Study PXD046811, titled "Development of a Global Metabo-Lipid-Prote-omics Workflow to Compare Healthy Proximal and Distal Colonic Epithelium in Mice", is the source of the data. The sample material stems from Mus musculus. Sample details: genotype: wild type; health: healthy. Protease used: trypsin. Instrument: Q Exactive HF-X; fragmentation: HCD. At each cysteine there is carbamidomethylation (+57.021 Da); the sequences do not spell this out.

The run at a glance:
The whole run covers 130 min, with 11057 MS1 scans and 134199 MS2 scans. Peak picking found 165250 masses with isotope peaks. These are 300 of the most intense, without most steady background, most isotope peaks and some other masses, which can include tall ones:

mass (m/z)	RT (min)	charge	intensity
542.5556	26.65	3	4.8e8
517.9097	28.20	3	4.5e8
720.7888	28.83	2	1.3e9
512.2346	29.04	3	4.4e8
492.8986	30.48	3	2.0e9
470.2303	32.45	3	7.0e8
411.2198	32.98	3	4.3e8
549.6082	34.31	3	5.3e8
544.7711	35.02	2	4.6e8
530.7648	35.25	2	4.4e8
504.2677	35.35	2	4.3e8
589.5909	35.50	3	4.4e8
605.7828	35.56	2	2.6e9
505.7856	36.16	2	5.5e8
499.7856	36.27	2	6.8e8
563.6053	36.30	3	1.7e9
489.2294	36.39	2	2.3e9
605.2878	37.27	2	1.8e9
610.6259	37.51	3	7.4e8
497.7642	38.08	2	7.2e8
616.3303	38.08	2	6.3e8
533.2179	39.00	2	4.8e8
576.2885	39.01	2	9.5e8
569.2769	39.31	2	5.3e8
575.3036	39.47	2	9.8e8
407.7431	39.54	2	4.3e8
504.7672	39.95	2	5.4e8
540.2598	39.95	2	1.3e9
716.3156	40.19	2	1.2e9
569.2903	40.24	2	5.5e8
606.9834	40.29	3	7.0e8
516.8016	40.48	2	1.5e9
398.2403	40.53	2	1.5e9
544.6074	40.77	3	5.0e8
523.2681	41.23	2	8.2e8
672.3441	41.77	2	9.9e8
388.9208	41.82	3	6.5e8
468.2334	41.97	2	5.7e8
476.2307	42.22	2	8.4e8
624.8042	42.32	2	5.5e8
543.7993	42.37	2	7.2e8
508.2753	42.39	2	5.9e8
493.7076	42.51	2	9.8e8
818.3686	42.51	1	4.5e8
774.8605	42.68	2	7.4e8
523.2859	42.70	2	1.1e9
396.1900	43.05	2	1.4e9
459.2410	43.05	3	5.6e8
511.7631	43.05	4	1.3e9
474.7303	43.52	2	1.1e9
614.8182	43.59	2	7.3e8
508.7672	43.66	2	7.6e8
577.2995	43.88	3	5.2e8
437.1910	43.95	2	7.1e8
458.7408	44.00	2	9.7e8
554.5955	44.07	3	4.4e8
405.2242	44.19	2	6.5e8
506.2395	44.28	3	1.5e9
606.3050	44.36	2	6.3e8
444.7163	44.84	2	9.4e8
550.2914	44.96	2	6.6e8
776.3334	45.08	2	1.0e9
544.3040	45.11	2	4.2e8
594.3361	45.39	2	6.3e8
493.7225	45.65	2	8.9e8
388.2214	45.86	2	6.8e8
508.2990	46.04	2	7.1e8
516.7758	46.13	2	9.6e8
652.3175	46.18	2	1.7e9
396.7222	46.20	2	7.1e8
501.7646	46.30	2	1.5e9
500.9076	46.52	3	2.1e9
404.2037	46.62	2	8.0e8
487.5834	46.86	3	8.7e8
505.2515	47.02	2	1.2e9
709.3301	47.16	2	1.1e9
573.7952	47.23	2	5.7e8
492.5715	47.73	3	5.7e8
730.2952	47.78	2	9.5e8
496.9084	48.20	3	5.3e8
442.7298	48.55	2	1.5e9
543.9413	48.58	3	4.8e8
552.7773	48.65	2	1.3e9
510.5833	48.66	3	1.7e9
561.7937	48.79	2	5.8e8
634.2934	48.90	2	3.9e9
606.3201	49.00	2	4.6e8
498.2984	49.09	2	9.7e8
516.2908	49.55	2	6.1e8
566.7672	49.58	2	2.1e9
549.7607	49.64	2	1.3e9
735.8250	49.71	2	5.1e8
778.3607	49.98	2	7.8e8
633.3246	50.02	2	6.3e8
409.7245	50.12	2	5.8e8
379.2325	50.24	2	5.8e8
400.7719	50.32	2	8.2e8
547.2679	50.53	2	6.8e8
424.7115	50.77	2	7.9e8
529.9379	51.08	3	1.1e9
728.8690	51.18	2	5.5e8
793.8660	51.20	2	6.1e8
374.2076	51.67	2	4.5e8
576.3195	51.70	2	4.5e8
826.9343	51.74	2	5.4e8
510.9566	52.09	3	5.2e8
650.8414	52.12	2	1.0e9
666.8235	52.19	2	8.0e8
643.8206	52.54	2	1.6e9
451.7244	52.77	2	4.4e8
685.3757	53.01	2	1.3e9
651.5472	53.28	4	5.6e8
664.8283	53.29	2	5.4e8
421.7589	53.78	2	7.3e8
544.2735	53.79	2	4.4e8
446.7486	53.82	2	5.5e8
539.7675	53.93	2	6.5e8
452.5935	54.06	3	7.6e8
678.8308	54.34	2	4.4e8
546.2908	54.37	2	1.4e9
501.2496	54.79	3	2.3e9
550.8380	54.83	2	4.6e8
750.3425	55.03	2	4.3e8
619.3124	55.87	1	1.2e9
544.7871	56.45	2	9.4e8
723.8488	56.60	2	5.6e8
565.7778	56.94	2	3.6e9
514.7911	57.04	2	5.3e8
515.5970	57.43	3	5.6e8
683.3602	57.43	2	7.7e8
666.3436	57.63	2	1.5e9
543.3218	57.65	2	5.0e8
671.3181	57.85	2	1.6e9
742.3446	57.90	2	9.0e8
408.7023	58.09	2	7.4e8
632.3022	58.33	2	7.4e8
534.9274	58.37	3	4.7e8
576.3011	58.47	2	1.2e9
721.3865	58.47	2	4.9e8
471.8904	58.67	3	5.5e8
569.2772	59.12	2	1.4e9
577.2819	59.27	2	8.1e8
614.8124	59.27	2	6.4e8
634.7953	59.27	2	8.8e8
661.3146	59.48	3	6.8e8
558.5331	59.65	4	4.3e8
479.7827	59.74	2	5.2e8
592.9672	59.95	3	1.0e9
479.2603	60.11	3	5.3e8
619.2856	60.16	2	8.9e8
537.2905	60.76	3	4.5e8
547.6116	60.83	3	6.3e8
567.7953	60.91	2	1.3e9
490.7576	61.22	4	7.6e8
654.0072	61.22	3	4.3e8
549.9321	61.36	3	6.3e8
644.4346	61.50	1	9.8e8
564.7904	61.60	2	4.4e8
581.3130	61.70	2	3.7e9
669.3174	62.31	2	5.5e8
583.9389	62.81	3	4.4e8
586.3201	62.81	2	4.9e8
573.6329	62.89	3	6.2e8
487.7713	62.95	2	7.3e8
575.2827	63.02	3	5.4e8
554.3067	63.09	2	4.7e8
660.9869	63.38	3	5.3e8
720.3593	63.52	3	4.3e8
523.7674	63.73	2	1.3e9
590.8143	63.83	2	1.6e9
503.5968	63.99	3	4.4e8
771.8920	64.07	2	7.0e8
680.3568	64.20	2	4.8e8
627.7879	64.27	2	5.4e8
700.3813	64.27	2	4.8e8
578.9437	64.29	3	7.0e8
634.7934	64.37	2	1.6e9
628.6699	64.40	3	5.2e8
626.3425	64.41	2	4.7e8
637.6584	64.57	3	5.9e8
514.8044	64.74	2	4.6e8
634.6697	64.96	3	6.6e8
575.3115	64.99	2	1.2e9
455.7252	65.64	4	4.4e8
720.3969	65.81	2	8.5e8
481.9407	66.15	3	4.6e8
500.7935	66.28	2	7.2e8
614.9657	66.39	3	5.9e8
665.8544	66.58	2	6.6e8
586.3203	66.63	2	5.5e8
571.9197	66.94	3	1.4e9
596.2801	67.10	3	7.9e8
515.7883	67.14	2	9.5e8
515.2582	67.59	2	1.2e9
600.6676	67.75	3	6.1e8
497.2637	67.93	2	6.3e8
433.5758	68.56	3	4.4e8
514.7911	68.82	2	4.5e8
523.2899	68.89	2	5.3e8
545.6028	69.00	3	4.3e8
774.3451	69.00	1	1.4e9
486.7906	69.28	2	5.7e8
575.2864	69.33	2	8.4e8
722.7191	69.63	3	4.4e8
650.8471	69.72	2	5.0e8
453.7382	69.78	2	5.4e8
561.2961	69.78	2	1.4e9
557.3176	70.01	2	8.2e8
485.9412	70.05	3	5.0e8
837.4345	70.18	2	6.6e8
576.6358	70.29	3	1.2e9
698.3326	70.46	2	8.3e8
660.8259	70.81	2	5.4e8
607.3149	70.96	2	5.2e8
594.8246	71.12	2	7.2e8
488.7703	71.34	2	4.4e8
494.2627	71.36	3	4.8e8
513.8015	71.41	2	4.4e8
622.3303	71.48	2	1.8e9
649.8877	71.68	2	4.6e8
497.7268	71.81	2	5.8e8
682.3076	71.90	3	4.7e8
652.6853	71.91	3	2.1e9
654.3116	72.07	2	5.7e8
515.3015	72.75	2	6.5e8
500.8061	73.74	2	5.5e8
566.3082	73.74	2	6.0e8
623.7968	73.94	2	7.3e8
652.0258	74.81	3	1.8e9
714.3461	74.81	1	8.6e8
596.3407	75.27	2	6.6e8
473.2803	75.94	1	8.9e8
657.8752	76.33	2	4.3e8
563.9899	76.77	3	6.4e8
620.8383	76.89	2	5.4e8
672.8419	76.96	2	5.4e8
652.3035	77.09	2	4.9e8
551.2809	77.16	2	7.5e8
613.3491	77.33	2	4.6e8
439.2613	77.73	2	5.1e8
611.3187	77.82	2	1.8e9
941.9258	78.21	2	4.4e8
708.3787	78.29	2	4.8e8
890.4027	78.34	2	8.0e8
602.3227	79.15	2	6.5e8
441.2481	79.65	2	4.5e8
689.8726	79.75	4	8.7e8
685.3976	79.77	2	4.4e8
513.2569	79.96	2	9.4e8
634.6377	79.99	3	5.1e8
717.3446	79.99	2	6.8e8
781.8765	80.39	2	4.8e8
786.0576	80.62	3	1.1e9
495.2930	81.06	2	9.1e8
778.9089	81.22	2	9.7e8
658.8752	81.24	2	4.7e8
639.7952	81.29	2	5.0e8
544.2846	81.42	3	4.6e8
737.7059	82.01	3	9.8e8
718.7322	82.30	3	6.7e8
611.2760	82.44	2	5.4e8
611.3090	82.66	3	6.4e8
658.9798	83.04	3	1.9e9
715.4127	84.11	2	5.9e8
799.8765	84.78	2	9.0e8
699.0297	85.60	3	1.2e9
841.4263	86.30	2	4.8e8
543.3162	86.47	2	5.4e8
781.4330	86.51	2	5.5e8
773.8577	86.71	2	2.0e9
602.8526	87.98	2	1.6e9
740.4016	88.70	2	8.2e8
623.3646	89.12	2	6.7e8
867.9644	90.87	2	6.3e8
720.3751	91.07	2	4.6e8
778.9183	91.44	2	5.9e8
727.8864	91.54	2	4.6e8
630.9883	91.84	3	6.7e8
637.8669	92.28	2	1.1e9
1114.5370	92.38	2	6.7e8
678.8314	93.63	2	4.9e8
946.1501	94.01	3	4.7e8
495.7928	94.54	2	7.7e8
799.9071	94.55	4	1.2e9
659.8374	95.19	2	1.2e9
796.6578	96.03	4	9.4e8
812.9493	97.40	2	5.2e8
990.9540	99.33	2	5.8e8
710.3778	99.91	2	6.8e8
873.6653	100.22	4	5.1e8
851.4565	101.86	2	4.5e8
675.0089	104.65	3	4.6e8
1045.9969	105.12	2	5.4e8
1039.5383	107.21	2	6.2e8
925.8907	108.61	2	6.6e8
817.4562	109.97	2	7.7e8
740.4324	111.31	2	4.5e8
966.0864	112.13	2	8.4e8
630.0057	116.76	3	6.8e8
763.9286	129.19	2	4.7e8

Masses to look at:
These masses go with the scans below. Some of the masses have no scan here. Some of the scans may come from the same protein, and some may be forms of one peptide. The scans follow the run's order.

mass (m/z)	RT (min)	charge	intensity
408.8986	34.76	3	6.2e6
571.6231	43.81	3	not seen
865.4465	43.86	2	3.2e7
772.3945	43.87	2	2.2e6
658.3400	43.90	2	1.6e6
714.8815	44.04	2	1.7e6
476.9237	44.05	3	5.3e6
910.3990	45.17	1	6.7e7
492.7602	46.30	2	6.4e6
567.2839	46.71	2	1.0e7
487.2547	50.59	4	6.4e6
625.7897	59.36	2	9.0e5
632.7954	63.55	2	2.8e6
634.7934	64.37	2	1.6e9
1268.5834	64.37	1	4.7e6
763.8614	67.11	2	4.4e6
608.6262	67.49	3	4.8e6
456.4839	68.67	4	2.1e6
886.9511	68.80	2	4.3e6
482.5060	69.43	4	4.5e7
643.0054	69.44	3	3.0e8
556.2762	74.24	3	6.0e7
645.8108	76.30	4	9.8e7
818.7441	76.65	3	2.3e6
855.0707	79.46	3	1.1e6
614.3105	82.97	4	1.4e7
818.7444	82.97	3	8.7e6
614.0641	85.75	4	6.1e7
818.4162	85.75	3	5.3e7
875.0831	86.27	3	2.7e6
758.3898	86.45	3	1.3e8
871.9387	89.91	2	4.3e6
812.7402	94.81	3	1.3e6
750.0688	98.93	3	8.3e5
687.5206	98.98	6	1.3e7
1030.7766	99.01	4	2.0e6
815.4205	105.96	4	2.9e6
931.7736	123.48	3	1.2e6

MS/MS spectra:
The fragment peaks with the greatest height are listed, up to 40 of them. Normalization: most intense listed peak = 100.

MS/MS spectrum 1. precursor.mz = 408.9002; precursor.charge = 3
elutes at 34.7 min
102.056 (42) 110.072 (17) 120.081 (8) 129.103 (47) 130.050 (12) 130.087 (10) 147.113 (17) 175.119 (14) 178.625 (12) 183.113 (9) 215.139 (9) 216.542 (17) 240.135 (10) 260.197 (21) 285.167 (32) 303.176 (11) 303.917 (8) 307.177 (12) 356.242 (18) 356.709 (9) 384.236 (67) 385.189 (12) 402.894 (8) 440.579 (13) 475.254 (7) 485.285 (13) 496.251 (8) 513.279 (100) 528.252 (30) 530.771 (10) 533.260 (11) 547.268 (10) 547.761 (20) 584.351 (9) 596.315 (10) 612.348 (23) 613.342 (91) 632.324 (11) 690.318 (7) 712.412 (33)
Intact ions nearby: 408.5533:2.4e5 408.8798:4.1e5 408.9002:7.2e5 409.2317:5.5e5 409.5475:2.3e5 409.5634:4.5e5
Rank 1: RQVEVLT(-h2o)NQR
P(correct): 0.85
Marked peaks:
y1 175.119
y2 303.176
y5 613.342
y5 2+ 307.177
y6 712.412
y6 2+ 356.709
b2 285.167
b3 384.236
b4 513.279
b5 612.348
y5-NH3 596.315
b4-NH3 496.251
a3 356.242
a4 485.285
a5 584.351
precursor-H2O 3+ 402.894
immonium E 102.056

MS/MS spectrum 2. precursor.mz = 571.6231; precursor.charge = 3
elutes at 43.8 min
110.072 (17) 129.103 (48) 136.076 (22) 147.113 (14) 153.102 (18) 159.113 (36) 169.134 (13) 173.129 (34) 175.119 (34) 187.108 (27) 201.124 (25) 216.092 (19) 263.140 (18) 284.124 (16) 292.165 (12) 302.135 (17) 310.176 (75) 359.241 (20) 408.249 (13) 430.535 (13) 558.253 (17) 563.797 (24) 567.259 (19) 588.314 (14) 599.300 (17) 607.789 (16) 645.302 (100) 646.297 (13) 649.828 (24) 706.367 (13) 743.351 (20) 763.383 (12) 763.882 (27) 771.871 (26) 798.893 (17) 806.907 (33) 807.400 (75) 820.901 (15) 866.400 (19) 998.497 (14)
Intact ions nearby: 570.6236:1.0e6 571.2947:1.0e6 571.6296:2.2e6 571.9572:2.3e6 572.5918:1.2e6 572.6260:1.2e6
Rank 1: VSDLTQAAN(-nh3)KNNDALR
P(correct): 0.35
Could also be: VSDLTQAANKN(-nh3)NDALR 0.35
Marked peaks (first sequence):
y1 175.119
y3 359.241
y5 588.314
y9 998.497
y11 2+ 599.300
y12 2+ 649.828
y13 2+ 706.367
y14 2+ 763.882
y15 2+ 807.400
b2 187.108
b3 302.135
y15-NH3 2+ 798.893
b3-H2O 284.124
a2 159.113

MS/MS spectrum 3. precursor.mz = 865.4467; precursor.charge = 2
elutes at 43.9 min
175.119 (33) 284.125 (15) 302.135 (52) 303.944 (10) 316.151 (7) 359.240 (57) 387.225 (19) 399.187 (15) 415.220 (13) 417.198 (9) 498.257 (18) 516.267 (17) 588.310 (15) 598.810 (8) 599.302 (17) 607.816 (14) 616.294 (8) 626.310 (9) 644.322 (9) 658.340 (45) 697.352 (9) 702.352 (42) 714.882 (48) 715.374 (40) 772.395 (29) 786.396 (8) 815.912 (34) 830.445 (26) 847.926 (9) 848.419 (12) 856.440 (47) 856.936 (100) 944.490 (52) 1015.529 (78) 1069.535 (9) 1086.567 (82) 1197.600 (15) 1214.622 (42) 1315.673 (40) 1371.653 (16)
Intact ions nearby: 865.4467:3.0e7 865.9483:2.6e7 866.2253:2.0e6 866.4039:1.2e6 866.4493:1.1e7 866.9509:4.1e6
Rank 1: VSDLTQAANKNNDALR
P(correct): 0.99
Marked peaks:
y1 175.119
y3 359.240
y5 588.310
y6 702.352
y7 830.445
y8 944.490
y9 1015.529
y10 1086.567
y11 1214.622
y11 2+ 607.816
y12 1315.673
y12 2+ 658.340
y13 2+ 714.882
y14 2+ 772.395
y15 2+ 815.912
b3 302.135
b4 415.220
b5 516.267
b6 644.322
b8 786.396
b13 1371.653
y10-NH3 1069.535
y11-NH3 1197.600
y11-H2O 2+ 598.810
y11-NH3 2+ 599.302
b3-H2O 284.125
b5-H2O 498.257
b6-H2O 626.310
b7-H2O 697.352
a4 387.225
precursor-H2O 2+ 856.440
precursor-NH3 2+ 856.936
internal SDL 316.151
internal SDLT 417.198

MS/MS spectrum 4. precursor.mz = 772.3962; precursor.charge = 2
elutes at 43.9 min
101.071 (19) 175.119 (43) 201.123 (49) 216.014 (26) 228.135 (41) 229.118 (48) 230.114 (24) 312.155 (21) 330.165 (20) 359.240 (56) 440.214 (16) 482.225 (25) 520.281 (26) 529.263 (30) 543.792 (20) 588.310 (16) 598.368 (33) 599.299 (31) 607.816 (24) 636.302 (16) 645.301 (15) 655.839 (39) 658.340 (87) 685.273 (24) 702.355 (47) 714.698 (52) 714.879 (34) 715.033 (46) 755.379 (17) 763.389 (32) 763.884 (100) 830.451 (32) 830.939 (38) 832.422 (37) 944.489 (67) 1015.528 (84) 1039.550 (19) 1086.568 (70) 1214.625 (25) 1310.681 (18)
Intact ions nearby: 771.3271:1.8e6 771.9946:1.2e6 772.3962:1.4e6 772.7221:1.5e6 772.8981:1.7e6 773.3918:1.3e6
Relative to scan 3, this peptide measures about 186.10 Da lighter. The two peak together, so the shorter may have broken off the longer in the ion source. Recurring here: scan 3's y7, y8, y9, y10, y11, y11 2+, y12 2+ and y13 2+. Shifted by that mass: scan 3's b4 to 229.118 (b2 here), b5 to 330.165 (b3 here).
Rank 1: DLTQAANKNNDALR
P(correct): 0.99
Marked peaks:
y1 175.119
y3 359.240
y5 588.310
y6 702.355
y7 830.451
y8 944.489
y9 1015.528
y10 1086.568
y10 2+ 543.792
y11 1214.625
y11 2+ 607.816
y12 2+ 658.340
y13 2+ 714.879
b2 229.118
b3 330.165
b5 529.263
y11-NH3 2+ 599.299
b3-H2O 312.155
b4-H2O 440.214
a2 201.123
precursor-H2O 2+ 763.389
precursor-NH3 2+ 763.884
internal TQ 230.114
immonium Q 101.071

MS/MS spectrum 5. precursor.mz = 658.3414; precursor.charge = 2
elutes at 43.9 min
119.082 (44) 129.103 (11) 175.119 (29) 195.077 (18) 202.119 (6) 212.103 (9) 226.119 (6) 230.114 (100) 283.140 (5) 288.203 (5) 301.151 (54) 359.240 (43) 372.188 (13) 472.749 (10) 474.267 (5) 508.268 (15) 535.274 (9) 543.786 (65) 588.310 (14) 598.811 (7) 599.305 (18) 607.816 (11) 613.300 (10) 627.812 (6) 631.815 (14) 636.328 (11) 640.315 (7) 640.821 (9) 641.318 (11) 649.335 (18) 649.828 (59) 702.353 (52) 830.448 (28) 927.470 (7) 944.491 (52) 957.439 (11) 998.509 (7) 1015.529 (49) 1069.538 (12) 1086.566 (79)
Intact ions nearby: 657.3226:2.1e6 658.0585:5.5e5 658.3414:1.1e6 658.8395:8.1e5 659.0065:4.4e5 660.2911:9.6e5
Against scan 4, the neutral mass is about 228.11 Da lighter. The two peak together, so the shorter may have broken off the longer in the ion source. Recurring here: scan 4's y5, y6, y7, y8, y9, y10, y10 2+ and y11 2+. Shifted by that mass: that scan's b5 to 301.151 (b3 here).
Rank 1: TQAANKNNDALR
P(correct): 0.99
Marked peaks:
y1 175.119
y2 288.203
y3 359.240
y4 474.267
y5 588.310
y6 702.353
y7 830.448
y8 944.491
y8 2+ 472.749
y9 1015.529
y9 2+ 508.268
y10 1086.566
y10 2+ 543.786
y11 2+ 607.816
b2 230.114
b3 301.151
b4 372.188
b9 957.439
y8-NH3 927.470
y9-NH3 998.509
y10-NH3 1069.538
y10-NH3 2+ 535.274
y11-H2O 2+ 598.811
y11-NH3 2+ 599.305
b2-H2O 212.103
b3-H2O 283.140
a2 202.119
precursor-H2O 2+ 649.335
precursor-NH3 2+ 649.828

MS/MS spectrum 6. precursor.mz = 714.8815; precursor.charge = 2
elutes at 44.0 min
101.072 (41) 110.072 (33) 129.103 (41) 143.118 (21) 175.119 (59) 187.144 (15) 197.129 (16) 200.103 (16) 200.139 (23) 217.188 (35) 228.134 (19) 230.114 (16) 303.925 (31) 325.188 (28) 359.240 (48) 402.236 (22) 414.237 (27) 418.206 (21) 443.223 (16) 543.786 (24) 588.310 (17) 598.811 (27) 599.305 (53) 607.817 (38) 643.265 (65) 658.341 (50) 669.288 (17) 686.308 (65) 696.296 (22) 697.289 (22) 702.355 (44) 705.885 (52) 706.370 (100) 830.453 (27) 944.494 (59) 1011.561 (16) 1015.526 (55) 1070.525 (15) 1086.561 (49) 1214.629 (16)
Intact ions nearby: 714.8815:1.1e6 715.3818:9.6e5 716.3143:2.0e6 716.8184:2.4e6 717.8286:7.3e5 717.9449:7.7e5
Compared with scan 5, the neutral mass is about 113.08 Da heavier. The peaks in common include scan 5's y5, y6, y7, y8, y9, y10, y10 2+ and y11 2+. Shifted by that mass: scan 5's b3 to 414.237 (b4 here), b9 to 1070.525 (b10 here).
Rank 1: LTQAANKNNDALR
P(correct): 0.99
Marked peaks:
y1 175.119
y3 359.240
y5 588.310
y6 702.355
y7 830.453
y8 944.494
y9 1015.526
y10 1086.561
y10 2+ 543.786
y11 1214.629
y11 2+ 607.817
y12 2+ 658.341
b4 414.237
b10 1070.525
y11-H2O 2+ 598.811
b2-H2O 197.129
b3-H2O 325.188
a2 187.144
precursor-H2O 2+ 705.885
precursor-NH3 2+ 706.370
internal QA 200.103
internal TQ 230.114
immonium Q 101.072

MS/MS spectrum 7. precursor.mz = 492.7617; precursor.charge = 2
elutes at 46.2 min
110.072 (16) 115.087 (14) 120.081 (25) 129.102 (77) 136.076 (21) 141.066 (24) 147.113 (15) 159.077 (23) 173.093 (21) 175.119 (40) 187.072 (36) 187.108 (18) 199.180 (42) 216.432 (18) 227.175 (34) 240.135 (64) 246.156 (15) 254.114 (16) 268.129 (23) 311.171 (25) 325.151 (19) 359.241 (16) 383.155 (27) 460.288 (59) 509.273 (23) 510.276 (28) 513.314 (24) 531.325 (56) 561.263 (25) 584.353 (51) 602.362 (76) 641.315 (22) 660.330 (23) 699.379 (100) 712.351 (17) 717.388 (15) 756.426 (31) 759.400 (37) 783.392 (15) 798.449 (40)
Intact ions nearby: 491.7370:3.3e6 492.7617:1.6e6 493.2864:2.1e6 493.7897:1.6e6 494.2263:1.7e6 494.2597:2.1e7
Rank 1: ADVD(-h2o)AATLAR
P(correct): 0.85
Marked peaks:
y1 175.119
y2 246.156
y3 359.241
y4 460.288
y5 531.325
y6 602.362
y7 699.379
y8 798.449
b2 187.072
b4 383.155
y5-H2O 513.314
y6-H2O 584.353
b3-H2O 268.129
a2 159.077
internal AT 173.093

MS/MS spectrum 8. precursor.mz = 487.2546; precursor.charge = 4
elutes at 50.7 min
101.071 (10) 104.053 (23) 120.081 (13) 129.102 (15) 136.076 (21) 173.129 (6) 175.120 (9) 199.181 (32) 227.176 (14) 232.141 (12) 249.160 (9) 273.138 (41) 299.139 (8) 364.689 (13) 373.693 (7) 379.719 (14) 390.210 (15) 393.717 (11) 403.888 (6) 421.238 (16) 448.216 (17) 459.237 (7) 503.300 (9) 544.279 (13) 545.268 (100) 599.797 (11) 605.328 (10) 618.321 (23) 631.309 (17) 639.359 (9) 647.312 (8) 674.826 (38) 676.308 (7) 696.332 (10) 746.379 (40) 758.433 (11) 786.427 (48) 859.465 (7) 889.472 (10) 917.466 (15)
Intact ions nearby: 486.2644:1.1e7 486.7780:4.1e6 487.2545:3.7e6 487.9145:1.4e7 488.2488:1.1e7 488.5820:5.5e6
Rank 1: unassigned

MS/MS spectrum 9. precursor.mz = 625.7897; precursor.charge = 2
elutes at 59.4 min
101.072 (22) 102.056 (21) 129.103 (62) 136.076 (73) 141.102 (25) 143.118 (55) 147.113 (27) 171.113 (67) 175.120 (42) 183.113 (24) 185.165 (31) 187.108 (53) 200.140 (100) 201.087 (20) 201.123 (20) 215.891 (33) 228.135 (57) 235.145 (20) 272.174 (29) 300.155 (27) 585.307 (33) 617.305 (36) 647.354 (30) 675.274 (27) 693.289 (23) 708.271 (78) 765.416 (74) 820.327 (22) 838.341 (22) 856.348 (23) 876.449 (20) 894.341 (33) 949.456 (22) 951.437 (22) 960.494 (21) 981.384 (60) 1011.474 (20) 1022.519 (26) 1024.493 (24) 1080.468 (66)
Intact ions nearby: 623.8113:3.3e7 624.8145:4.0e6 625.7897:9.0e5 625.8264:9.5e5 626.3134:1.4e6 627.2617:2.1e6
Rank 1: unidentified

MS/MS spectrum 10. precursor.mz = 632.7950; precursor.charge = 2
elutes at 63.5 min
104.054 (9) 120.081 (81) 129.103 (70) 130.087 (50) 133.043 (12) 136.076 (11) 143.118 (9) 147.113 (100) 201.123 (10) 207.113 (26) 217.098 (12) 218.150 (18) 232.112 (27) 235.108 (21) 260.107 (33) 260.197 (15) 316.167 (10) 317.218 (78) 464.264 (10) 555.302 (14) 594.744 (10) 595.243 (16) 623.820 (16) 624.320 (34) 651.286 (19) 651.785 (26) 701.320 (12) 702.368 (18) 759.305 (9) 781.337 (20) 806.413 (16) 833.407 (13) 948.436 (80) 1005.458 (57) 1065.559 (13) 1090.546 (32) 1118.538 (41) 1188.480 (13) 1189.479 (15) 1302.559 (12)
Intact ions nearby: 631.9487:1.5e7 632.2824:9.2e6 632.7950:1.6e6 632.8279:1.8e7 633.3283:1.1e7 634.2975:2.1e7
Rank 1: EEAEN(deam)NLAAFR
P(correct): 0.20
Could also be: EEAENN(deam)LAAFR 0.15
Marked peaks (first sequence):
y4 464.264
y7 806.413
immonium F 120.081

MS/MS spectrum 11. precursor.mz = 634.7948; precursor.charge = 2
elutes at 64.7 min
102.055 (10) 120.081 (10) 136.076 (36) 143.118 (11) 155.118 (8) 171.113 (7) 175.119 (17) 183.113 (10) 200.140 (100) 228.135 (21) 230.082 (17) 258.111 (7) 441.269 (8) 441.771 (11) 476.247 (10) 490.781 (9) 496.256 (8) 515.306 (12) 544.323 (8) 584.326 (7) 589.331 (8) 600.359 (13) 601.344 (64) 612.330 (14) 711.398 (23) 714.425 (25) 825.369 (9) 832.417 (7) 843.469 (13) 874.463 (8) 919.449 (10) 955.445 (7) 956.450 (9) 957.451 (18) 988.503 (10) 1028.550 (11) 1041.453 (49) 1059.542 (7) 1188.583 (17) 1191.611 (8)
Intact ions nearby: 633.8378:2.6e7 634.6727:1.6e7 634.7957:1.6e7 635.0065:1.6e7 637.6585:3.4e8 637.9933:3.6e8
Rank 1: NISEAEEWYK
P(correct): 0.90
Marked peaks:
y3 496.256
y6 825.369
y8 1041.453
b2 228.135
a2 200.140
immonium E 102.055
immonium Y 136.076

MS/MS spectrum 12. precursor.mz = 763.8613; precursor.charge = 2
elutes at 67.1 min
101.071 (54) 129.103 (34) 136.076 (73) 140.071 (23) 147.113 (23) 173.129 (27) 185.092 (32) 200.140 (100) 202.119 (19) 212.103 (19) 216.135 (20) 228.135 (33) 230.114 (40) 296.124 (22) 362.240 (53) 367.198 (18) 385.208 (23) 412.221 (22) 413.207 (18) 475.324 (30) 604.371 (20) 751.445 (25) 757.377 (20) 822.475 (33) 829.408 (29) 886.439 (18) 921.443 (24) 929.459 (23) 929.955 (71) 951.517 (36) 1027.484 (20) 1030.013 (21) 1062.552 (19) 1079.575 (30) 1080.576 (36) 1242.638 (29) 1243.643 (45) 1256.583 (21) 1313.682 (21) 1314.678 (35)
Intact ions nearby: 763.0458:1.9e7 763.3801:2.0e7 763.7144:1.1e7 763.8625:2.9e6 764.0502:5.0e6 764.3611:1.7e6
Rank 1: not identified

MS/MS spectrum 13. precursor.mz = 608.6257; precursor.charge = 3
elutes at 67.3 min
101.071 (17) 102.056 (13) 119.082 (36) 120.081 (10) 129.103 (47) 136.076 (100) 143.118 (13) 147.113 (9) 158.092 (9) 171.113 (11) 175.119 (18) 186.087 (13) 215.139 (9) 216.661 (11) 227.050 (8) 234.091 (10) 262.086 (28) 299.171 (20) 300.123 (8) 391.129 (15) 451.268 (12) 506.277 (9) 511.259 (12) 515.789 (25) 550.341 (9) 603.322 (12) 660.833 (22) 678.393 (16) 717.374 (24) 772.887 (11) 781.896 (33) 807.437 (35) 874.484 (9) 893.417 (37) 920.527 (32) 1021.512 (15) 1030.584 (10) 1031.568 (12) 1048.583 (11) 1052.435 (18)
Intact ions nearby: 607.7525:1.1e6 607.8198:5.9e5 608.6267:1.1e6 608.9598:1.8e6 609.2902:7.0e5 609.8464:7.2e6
Rank 1: TCEIDALKGTNDSLMR
P(correct): 0.99
Marked peaks:
y1 175.119
y4 506.277
y8 893.417
y9 1021.512
y9 2+ 511.259
y11 2+ 603.322
y12 2+ 660.833
y13 2+ 717.374
y14 2+ 781.896
b2 262.086
b3 391.129
y1-NH3 158.092
y14-H2O 2+ 772.887
a2 234.091
immonium E 102.056

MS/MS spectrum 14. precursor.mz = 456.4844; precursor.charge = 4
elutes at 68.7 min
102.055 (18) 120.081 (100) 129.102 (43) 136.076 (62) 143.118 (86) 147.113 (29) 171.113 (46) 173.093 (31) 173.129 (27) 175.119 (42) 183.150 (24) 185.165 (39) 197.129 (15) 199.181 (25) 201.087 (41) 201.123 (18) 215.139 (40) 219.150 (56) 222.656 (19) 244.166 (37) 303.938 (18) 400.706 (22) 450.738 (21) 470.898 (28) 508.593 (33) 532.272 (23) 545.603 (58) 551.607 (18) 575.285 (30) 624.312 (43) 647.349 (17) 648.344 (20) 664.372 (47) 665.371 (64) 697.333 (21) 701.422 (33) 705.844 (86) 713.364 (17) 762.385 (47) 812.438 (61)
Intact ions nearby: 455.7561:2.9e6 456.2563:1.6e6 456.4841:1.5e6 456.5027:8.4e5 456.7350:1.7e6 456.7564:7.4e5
Rank 1: VAELYEEEMRELRR
P(correct): 0.99
Marked peaks:
y1 175.119
y3 2+ 222.656
y9 2+ 624.312
y10 2+ 705.844
y10 3+ 470.898
y11 2+ 762.385
y11 3+ 508.593
y12 3+ 551.607
y13 3+ 575.285
b2 171.113
y10-NH3 2+ 697.333
a2 143.118
immonium E 102.055
immonium Y 136.076

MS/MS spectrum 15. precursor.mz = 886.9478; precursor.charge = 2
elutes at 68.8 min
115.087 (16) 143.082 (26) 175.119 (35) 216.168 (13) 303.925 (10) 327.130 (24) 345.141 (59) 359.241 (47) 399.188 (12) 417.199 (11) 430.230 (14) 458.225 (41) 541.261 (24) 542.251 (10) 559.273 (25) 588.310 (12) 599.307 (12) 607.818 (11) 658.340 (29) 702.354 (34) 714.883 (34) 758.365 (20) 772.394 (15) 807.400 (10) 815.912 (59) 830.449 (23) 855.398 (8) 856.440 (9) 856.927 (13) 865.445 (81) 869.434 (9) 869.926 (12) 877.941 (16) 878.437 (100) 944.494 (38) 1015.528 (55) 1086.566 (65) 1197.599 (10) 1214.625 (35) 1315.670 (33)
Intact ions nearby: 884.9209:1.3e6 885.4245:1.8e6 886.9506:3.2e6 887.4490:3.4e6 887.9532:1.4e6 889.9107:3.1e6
Against scan 3, this peptide measures about 43.00 Da heavier. Recurring here: that scan's y10, y11, y11 2+, y12, y12 2+, y13 2+, y14 2+ and y15 2+. Moved by the same mass: scan 3's b3 to 345.141, b4 to 458.225, b5 to 559.273.
Rank 1: (carb)-VSDLTQAANKNNDALR
P(correct): 0.90
Marked peaks:
y1 175.119
y3 359.241
y5 588.310
y6 702.354
y7 830.449
y8 944.494
y9 1015.528
y10 1086.566
y11 1214.625
y11 2+ 607.818
y12 1315.670
y12 2+ 658.340
y13 2+ 714.883
y14 2+ 772.394
y15 2+ 815.912
b1 143.082
b3 345.141
b4 458.225
b5 559.273
b7 758.365
y11-NH3 1197.599
y11-NH3 2+ 599.307
y15-NH3 2+ 807.400
b3-H2O 327.130
b5-H2O 541.261
a1 115.087
a4 430.230
precursor-H2O 2+ 877.941
precursor-NH3 2+ 878.437
internal SDLT 417.199

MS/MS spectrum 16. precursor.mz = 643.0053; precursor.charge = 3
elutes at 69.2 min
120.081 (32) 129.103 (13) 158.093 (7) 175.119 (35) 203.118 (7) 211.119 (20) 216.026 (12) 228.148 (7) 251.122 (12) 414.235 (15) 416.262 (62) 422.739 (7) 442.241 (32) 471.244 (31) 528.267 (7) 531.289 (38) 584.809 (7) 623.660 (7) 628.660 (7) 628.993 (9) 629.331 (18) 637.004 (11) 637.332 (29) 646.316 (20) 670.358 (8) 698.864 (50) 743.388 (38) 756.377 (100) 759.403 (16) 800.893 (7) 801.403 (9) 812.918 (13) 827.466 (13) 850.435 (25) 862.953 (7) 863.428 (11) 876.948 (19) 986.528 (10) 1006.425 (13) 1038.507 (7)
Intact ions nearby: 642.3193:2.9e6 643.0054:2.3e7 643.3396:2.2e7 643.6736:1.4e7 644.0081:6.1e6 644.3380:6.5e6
Rank 1: ARVDVERDNLIDDLQR
P(correct): 0.99
Marked peaks:
y1 175.119
y3 416.262
y4 531.289
y5 646.316
y6 759.403
y8 986.528
y10 2+ 629.331
y12 2+ 743.388
y13 2+ 800.893
y14 2+ 850.435
b2 228.148
b4 442.241
b6 670.358
b8 2+ 471.244
b9 2+ 528.267
b10 2+ 584.809
b12 2+ 698.864
b13 2+ 756.377
b14 2+ 812.918
b15 2+ 876.948
y1-NH3 158.093
b2-NH3 211.119
b9-NH3 1038.507
precursor-H2O 3+ 637.004
precursor-NH3 3+ 637.332

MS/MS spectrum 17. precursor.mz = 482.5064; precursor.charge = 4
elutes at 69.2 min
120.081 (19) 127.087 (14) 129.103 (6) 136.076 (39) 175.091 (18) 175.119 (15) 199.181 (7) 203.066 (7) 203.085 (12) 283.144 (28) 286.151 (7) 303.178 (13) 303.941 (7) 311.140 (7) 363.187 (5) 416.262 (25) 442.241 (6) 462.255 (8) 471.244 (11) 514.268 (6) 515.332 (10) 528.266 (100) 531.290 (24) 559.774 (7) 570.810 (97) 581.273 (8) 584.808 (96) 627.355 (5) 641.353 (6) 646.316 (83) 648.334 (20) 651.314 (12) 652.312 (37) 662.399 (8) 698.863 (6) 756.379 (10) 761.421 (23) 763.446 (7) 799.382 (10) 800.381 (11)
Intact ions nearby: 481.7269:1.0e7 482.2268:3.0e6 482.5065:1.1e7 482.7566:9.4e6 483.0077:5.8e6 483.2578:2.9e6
Same neutral mass as scan 16, in a different charge state and at about the same time. The peaks in common include scan 16's b9 2+, b10 2+, b12 2+, b13 2+, y1, y3, y4 and y5.
Rank 1: ARVDVERDNLIDDLQR
P(correct): 0.99
Marked peaks:
y1 175.119
y2 303.178
y3 416.262
y4 531.290
y5 646.316
b4 442.241
b8 2+ 471.244
b9 2+ 528.266
b10 2+ 584.808
b11 2+ 641.353
b12 2+ 698.863
b13 2+ 756.379
y2-NH3 286.151
Probable co-eluting peptide: AMLWVSEK/2 at m/z 482.25, with b2 203.085, y3 363.187, y4 462.255, y5 648.334, y6 761.421

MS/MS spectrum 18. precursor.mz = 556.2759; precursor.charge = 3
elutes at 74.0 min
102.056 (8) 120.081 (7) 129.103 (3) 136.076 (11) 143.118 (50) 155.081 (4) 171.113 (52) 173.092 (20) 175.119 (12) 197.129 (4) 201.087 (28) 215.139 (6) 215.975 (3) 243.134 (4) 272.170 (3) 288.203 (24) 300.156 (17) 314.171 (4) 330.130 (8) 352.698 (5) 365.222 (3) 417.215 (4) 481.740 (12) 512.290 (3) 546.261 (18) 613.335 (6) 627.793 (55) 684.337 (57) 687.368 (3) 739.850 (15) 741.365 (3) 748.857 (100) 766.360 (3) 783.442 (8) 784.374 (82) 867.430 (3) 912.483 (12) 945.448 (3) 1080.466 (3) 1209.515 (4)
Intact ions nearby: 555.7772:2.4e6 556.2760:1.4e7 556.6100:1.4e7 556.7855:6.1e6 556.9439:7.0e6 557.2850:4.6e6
Relative to scan 14, this peptide measures about 156.10 Da lighter. The peaks in common include that scan's b2 and y1. Shifted by that mass, divided by the ion's charge: scan 14's y9 2+ to 546.261 (y8 2+ here), y10 2+ to 627.793 (y9 2+ here), y11 2+ to 684.337 (y10 2+ here).
Rank 1: VAELYEEEMRELR
P(correct): 0.99
Marked peaks:
y1 175.119
y2 288.203
y5 2+ 352.698
y6 2+ 417.215
y7 2+ 481.740
y8 2+ 546.261
y9 2+ 627.793
y10 2+ 684.337
y11 2+ 748.857
y12 2+ 784.374
b2 171.113
b3 300.156
y5-NH3 687.368
y7-NH3 945.448
y11-H2O 2+ 739.850
a2 143.118
internal AE-CO 173.092
internal AE 201.087
internal EL-CO 215.139
internal EL 243.134
internal AEL 314.171
immonium E 102.056
immonium Y 136.076

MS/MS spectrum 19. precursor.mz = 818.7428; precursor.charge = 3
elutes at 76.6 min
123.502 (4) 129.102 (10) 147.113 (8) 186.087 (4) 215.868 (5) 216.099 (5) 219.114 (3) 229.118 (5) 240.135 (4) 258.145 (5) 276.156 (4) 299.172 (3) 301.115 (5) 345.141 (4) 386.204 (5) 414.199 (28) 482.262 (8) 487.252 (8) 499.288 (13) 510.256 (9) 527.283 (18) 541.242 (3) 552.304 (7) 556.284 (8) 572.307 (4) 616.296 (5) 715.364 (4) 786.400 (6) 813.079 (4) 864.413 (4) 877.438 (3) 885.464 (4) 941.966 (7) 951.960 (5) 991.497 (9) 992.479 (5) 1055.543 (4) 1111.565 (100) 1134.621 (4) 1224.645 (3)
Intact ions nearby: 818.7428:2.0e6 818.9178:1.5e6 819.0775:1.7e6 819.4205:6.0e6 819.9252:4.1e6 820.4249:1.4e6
Rank 1: TNEKVELQELNDRFAN(deam)YIEK
P(correct): 0.60
Could also be: TNEKVELQELN(deam)DRFANYIEK 0.20; TNEKVELQ(deam)ELNDRFANYIEK 0.05
Marked peaks (first sequence):
y1 147.113
y2 276.156
y4 552.304
y14 2+ 877.438
y15 2+ 941.966
y16 2+ 991.497
y17 2+ 1055.543
b2 216.099
b3 345.141
b5 572.307
b16 2+ 951.960
y1-H2O 129.102
y2-H2O 258.145
y18-NH3 2+ 1111.565
precursor-NH3 3+ 813.079
internal FA 219.114
internal VE 229.118

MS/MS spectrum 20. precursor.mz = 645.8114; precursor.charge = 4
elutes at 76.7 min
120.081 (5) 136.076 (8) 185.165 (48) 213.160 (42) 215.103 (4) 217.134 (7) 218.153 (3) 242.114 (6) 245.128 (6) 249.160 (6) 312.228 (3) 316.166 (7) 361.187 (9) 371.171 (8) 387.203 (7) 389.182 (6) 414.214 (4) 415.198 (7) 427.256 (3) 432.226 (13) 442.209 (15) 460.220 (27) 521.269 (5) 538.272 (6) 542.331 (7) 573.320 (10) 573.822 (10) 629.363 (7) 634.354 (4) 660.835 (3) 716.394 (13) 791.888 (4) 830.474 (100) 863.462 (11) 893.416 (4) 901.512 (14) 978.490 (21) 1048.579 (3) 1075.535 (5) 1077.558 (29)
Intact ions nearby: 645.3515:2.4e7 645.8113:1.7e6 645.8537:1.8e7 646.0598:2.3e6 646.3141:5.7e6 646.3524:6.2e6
Rank 1: HQIQSYTCEIDALKGTNDSLMR
P(correct): 0.60
Marked peaks:
y8 893.416
y12 2+ 660.835
b4-H2O 2+ 245.128
immonium Y 136.076

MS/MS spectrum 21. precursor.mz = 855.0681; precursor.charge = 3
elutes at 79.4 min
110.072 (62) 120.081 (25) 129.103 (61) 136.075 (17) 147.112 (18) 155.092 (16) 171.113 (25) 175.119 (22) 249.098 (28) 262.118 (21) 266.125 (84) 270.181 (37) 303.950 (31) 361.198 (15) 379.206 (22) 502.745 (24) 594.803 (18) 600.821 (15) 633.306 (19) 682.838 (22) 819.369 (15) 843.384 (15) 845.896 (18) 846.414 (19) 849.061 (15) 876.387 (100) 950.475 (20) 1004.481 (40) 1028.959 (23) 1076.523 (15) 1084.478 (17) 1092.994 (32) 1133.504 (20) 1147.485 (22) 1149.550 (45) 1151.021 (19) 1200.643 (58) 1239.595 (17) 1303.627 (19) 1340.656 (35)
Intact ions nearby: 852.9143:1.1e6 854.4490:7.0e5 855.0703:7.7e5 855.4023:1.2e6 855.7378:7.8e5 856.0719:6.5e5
Rank 1: HQIQSYTCEIDALKGTN(-nh3)DSLMR
P(correct): 0.35
Marked peaks:
y1 175.119
y7 819.369
y8 876.387
y9 1004.481
y9 2+ 502.745
y11 2+ 594.803
y12 1303.627
y18 2+ 1028.959
y19 2+ 1092.994
y20 2+ 1149.550
b2 266.125
b3 379.206
b9 1147.485
y19-NH3 2+ 1084.478
b2-NH3 249.098
b3-H2O 361.198
precursor-H2O 3+ 849.061
immonium H 110.072
immonium Y 136.075

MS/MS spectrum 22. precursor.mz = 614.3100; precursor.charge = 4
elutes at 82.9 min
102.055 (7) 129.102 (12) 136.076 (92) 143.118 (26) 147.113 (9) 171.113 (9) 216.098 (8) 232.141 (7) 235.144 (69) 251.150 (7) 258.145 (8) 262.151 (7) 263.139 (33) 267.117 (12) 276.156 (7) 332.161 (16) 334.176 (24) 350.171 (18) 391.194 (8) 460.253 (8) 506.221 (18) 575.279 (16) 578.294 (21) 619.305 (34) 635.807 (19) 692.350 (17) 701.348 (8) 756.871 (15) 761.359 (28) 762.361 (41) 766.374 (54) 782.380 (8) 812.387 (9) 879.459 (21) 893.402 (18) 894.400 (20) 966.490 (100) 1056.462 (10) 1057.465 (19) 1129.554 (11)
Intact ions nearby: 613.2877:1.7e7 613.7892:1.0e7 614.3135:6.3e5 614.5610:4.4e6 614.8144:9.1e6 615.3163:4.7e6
Rank 1: TNEKVELQELN(deam)DRFANYIEK
P(correct): 0.85
Could also be: TNEKVELQELNDRFAN(deam)YIEK 0.05
Marked peaks (first sequence):
y1 147.113
y2 276.156
y9 2+ 578.294
y10 2+ 635.807
y11 2+ 692.350
y12 2+ 756.871
b2 216.098
b6 701.348
y1-H2O 129.102
y2-H2O 258.145
y13-NH3 2+ 812.387
immonium E 102.055
immonium Y 136.076

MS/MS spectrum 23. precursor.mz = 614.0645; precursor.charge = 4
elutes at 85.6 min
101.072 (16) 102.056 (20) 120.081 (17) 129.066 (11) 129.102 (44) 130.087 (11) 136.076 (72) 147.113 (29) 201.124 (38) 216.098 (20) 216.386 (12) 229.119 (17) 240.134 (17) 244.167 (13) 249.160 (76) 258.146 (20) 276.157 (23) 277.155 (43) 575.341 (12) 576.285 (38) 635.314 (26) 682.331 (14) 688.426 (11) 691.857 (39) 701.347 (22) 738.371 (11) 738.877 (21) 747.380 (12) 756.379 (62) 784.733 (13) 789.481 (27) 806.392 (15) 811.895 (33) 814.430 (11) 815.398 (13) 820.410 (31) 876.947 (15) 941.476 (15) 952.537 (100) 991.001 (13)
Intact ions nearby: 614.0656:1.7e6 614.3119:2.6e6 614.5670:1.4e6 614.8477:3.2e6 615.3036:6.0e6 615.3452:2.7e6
Against scan 22, the neutral mass is about 0.98 Da lighter. The peaks in common include that scan's b2, b6, y1 and y2. Shifted by that mass, divided by the ion's charge: scan 22's y10 2+ to 635.314, y11 2+ to 691.857, y12 2+ to 756.379.
Rank 1: TNEKVELQELNDRFANYIEK
P(correct): 0.99
Marked peaks:
y1 147.113
y2 276.157
y10 2+ 635.314
y11 2+ 691.857
y12 2+ 756.379
y13 2+ 820.410
y14 2+ 876.947
y15 2+ 941.476
y16 2+ 991.001
y19 3+ 784.733
b2 216.098
b6 701.347
b7 814.430
y1-H2O 129.102
y1-NH3 130.087
y2-H2O 258.146
y12-H2O 2+ 747.380
y13-NH3 2+ 811.895
internal VE-CO 201.124
internal VE 229.119
internal YI-CO 249.160
internal YI 277.155
immonium Q 101.072
immonium E 102.056
immonium F 120.081
immonium Y 136.076

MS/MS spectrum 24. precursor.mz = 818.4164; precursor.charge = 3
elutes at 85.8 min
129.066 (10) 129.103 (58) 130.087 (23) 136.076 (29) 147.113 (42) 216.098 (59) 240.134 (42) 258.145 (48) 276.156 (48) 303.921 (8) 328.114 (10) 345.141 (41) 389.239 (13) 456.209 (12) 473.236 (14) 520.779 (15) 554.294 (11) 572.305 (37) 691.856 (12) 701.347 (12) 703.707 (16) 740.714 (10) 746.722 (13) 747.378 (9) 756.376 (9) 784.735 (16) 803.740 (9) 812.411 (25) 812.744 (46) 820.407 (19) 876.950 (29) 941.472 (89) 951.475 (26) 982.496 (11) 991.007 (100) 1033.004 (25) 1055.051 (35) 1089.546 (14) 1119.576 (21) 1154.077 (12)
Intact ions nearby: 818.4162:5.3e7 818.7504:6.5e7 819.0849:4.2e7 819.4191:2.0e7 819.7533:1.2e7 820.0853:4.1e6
Same neutral mass as scan 23, in a different charge state and at about the same time. Recurring here: scan 23's y2, y11 2+, y12 2+, y13 2+, y14 2+, y15 2+, y16 2+ and y19 3+.
Rank 1: TNEKVELQELNDRFANYIEK
P(correct): 0.99
Marked peaks:
y1 147.113
y2 276.156
y3 389.239
y8 2+ 520.779
y11 2+ 691.856
y12 2+ 756.376
y13 2+ 820.407
y14 2+ 876.950
y15 2+ 941.472
y16 2+ 991.007
y17 2+ 1055.051
y17 3+ 703.707
y18 2+ 1119.576
y18 3+ 746.722
y19 3+ 784.735
b2 216.098
b3 345.141
b4 473.236
b5 572.305
b6 701.347
b16 2+ 951.475
b17 2+ 1033.004
b18 2+ 1089.546
b19 2+ 1154.077
y1-H2O 129.103
y1-NH3 130.087
y2-H2O 258.145
y12-H2O 2+ 747.378
y16-NH3 2+ 982.496
b3-NH3 328.114
b4-NH3 456.209
b5-H2O 554.294
precursor-H2O 3+ 812.411
precursor-NH3 3+ 812.744
immonium Y 136.076

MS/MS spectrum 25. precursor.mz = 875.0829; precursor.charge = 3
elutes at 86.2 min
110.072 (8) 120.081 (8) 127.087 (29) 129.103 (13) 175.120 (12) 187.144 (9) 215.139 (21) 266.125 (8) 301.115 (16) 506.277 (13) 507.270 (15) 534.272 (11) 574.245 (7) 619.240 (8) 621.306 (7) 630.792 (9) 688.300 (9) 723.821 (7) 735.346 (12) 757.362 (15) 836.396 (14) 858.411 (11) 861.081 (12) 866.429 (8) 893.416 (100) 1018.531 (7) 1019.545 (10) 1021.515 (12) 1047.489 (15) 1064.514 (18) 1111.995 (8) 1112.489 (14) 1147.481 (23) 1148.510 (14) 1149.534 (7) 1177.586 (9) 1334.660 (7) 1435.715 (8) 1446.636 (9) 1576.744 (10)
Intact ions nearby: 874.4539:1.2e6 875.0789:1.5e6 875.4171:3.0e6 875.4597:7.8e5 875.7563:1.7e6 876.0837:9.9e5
Compared with scan 13, this peptide measures about 799.37 Da heavier. The peaks in common include scan 13's y1, y4 and y8.
Rank 1: HQIQSYTCEIDALK(carb)GTNDSLMR
P(correct): 0.90
Marked peaks:
y1 175.120
y4 506.277
y5 621.306
y6 735.346
y7 836.396
y8 893.416
y9 1064.514
y10 1177.586
b2 266.125
b4 507.270
b6 757.362
b7 858.411
b9 1147.481
b9 2+ 574.245
b10 2+ 630.792
b11 2+ 688.300
b12 1446.636
b12 2+ 723.821
y9-NH3 1047.489
immonium H 110.072

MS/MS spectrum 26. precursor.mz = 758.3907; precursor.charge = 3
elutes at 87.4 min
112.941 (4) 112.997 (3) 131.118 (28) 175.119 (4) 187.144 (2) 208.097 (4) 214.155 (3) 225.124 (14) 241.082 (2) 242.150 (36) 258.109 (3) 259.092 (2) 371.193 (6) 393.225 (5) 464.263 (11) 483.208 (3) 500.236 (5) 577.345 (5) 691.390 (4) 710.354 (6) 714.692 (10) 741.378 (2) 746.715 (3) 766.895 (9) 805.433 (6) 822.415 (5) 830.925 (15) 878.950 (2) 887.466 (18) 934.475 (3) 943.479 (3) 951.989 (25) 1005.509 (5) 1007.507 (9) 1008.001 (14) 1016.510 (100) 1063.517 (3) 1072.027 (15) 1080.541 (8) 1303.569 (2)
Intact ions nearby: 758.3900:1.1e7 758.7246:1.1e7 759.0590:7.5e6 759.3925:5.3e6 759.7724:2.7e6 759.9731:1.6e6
Rank 1: LQEEIQLREEAENNLAAFR
P(correct): 0.99
Marked peaks:
y1 175.119
y3 393.225
y4 464.263
y5 577.345
y6 691.390
y7 805.433
y8 934.475
y9 1005.509
y12 2+ 710.354
y13 2+ 766.895
y14 2+ 830.925
y15 2+ 887.466
y16 2+ 951.989
y17 2+ 1016.510
y18 2+ 1080.541
b2 242.150
b3 371.193
b4 500.236
b6 741.378
y14-NH3 2+ 822.415
y15-NH3 2+ 878.950
y16-NH3 2+ 943.479
y17-H2O 2+ 1007.507
y17-NH3 2+ 1008.001
y18-NH3 2+ 1072.027
b2-NH3 225.124
b4-NH3 483.208
a2 214.155
internal EE-H2O 241.082
internal QE 258.109
internal EE 259.092

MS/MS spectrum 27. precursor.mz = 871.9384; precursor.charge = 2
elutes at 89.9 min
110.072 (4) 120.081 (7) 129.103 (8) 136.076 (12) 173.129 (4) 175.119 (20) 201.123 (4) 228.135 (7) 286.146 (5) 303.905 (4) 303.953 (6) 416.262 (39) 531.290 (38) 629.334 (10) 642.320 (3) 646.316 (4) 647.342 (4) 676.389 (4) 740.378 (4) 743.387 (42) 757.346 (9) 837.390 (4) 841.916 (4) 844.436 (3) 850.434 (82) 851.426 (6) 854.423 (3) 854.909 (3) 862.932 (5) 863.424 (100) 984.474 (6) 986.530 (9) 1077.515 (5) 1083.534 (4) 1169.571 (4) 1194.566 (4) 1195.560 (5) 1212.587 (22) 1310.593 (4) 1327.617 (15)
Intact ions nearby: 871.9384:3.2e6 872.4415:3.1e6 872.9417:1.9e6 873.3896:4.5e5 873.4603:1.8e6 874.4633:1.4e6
Against scan 16, the neutral mass is about 184.13 Da lighter. Shared peaks include that scan's y1, y3, y4, y5, y8, y10 2+ and y12 2+.
Rank 1: (carb)-VDVERDNLIDDLQR
P(correct): 0.80
Marked peaks:
y1 175.119
y3 416.262
y4 531.290
y5 646.316
y8 986.530
y10 2+ 629.334
y12 2+ 743.387
b5 642.320
b6 757.346
b8 984.474
b10 1212.587
b11 1327.617
y9-H2O 1083.534
b10-H2O 1194.566
b10-NH3 1195.560
b11-NH3 1310.593
precursor-H2O 2+ 862.932
precursor-NH3 2+ 863.424
internal NL 228.135

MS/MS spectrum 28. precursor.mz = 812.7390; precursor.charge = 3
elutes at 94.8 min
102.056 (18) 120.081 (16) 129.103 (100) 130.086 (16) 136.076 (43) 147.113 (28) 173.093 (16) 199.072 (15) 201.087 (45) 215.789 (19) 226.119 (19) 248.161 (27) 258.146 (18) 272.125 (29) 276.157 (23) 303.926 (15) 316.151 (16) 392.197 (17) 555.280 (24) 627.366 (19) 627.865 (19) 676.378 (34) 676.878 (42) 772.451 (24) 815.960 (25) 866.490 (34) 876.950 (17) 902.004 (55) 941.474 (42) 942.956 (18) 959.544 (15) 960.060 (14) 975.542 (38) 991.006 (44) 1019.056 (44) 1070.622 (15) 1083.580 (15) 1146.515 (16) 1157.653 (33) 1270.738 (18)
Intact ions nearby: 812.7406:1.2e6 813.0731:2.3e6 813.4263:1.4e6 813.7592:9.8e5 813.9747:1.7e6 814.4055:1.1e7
Rank 1: TN(-nh3)EKVELQELNDRFANYIEK
P(correct): 0.40
Marked peaks:
y1 147.113
y2 276.157
y14 2+ 876.950
y15 2+ 941.474
y16 2+ 991.006
b2 199.072
b5 555.280
b16 2+ 942.956
y1-H2O 129.103
y1-NH3 130.086
y2-H2O 258.146
immonium E 102.056
immonium F 120.081
immonium Y 136.076

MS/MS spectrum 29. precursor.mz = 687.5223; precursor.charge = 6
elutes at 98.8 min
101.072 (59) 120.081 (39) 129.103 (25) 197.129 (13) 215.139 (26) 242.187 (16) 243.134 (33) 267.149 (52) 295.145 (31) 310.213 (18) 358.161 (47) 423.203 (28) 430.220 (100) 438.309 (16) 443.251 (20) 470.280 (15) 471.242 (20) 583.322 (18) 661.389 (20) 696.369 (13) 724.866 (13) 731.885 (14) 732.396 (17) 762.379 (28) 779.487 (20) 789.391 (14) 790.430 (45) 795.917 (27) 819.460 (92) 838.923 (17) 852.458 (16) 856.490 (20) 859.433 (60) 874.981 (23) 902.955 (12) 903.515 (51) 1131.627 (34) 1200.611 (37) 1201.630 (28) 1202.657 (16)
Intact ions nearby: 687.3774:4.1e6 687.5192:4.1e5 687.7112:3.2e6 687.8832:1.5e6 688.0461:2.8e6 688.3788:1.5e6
Rank 1: KVHEEEIRELQAQLQEQQVQVEMDMSKPDLTAALR
P(correct): 0.90
Marked peaks:
y8 856.490
y11 1202.657
y13 2+ 724.866
y14 2+ 789.391
y15 2+ 838.923
y16 2+ 902.955
b11 2+ 696.369
b12 2+ 731.885
b13 2+ 795.917
b14 2+ 852.458
immonium Q 101.072
Probable co-eluting peptide: FFQPVLKPMLPPDAFQGK/3 at m/z 687.37, with b2 295.145, b3 423.203, y7 762.379, y8 859.433, y11 1200.611

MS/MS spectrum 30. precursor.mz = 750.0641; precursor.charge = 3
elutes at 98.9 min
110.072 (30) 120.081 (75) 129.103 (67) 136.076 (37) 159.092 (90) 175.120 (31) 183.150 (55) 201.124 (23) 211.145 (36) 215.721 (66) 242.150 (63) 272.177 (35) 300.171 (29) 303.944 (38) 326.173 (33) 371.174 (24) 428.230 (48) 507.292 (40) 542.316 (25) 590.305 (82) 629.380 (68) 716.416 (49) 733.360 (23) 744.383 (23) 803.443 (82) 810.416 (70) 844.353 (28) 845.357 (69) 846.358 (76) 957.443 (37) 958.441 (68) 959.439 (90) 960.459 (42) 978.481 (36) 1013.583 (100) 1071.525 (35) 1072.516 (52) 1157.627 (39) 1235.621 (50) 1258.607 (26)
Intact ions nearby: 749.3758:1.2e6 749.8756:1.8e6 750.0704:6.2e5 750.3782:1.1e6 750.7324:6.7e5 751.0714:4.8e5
Rank 1: none found

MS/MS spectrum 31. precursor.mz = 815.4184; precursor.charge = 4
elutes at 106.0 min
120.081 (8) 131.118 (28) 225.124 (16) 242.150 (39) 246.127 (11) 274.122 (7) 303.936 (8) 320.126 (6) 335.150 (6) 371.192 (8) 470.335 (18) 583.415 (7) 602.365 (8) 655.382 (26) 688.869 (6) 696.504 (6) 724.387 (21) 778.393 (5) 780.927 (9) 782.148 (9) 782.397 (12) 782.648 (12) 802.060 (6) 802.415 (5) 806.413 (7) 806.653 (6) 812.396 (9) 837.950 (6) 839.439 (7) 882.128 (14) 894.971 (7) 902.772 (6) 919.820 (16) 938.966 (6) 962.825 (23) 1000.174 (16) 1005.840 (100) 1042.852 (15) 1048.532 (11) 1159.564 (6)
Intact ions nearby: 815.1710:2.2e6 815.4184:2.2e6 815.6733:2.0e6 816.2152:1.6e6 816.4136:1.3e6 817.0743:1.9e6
Rank 1: LQEEIQLREEAENNLAAFRADVDAATLAR selected as M+2
P(correct): 0.55
Could also be: LQEEIQ(deam)LREEAENNLAAFRADVDAATLAR selected as M+1 0.25; LQEEIQLREEAEN(deam)NLAAFRADVDAATLAR selected as M+1 0.10
Marked peaks (first sequence):
y6 602.365
y13 2+ 688.869
y14 2+ 724.387
y15 2+ 780.927
y16 2+ 837.950
y17 2+ 894.971
y23 3+ 839.439
y24 3+ 882.128
y25 3+ 919.820
y26 3+ 962.825
y27 3+ 1005.840
y28 3+ 1048.532
b2 242.150
b3 371.192
b2-NH3 225.124
immonium F 120.081

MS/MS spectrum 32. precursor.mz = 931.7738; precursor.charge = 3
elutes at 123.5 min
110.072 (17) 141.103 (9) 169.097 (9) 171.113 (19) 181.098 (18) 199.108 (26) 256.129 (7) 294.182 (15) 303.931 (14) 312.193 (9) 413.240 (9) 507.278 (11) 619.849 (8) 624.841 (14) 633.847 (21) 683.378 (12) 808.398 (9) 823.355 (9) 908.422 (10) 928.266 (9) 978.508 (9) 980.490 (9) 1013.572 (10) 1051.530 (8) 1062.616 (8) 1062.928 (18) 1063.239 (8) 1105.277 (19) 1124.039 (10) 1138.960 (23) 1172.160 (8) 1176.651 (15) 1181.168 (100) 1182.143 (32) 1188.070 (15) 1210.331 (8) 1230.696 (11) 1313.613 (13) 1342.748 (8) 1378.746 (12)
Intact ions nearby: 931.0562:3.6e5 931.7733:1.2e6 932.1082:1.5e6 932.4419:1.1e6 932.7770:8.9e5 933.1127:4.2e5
Rank 1: APSYGAGELLDFSLADAVNQEFLATR with a calcium ion in place of two protons (+37.947 Da); the site is not settled
P(correct): 0.40
Marked peaks:
y8 978.508
y20 2+ 1124.039
y22 2+ 1188.070
b2 169.097
b3 256.129
a2 141.103

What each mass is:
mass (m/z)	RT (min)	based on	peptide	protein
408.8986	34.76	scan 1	RQVEVLT(-h2o)NQR	Des
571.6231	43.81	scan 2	VSDLTQAAN(-nh3)KNNDALR (only a guess)	Des, if the peptide is right
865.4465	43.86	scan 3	VSDLTQAANKNNDALR	Des
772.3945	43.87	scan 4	DLTQAANKNNDALR	Des
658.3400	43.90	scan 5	TQAANKNNDALR	Des
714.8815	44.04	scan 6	LTQAANKNNDALR	Des
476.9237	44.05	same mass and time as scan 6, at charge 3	LTQAANKNNDALR	Des
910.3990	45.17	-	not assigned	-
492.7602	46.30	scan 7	ADVD(-h2o)AATLAR	Des
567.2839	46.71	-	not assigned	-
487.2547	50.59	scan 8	not assigned	-
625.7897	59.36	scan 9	not assigned	-
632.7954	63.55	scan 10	EEAEN(deam)NLAAFR (only a guess)	Des, if the peptide is right
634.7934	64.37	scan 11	NISEAEEWYK	Des
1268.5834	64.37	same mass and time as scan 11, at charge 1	NISEAEEWYK	Des
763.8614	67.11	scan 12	not assigned	-
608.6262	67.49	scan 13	TCEIDALKGTNDSLMR	Des
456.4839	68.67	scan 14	VAELYEEEMRELRR	Des
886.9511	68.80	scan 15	(carb)-VSDLTQAANKNNDALR	Des
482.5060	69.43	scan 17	ARVDVERDNLIDDLQR	Des
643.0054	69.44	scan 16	ARVDVERDNLIDDLQR	Des
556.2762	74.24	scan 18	VAELYEEEMRELR	Des
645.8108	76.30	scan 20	HQIQSYTCEIDALKGTNDSLMR (uncertain)	Des, if the peptide is right
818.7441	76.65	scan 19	TNEKVELQELNDRFAN(deam)YIEK (site uncertain)	Des
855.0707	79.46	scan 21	HQIQSYTCEIDALKGTN(-nh3)DSLMR (only a guess)	Des, if the peptide is right
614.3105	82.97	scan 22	TNEKVELQELN(deam)DRFANYIEK (site uncertain)	Des
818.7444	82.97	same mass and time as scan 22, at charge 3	TNEKVELQELN(deam)DRFANYIEK (site uncertain)	Des
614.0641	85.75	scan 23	TNEKVELQELNDRFANYIEK	Des
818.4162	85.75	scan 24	TNEKVELQELNDRFANYIEK	Des
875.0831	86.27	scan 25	HQIQSYTCEIDALK(carb)GTNDSLMR	Des
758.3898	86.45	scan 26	LQEEIQLREEAENNLAAFR	Des
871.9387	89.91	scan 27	(carb)-VDVERDNLIDDLQR (uncertain)	Des, if the peptide is right
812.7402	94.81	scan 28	TN(-nh3)EKVELQELNDRFANYIEK (only a guess)	Des, if the peptide is right
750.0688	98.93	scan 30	not assigned	-
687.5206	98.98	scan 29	KVHEEEIRELQAQLQEQQVQVEMDMSKPDLTAALR	Des
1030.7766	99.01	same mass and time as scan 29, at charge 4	KVHEEEIRELQAQLQEQQVQVEMDMSKPDLTAALR	Des
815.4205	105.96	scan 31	LQEEIQLREEAENNLAAFRADVDAATLAR selected as M+2 (uncertain)	Des
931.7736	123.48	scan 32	APSYGAGELLDFSLADAVNQEFLATR with a calcium ion in place of two protons (+37.947 Da) (unlocalised) (only a guess)	Des, if the peptide is right

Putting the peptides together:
- Scans 1, 3, 4, 5, 6, 7, 11, 13, 14, 15, 16, 17, 18, 19, 22, 23, 24, 25, 26, 29 and 31: 16 peptides of Desmin (Des, P31001). These scans cover residues 105-124, 150-188, 193-221, 240-274, 287-296, 299-314 and 325-346 of its 469 residues. Scans 2, 10, 20, 21, 27, 28 and 32 may belong here too.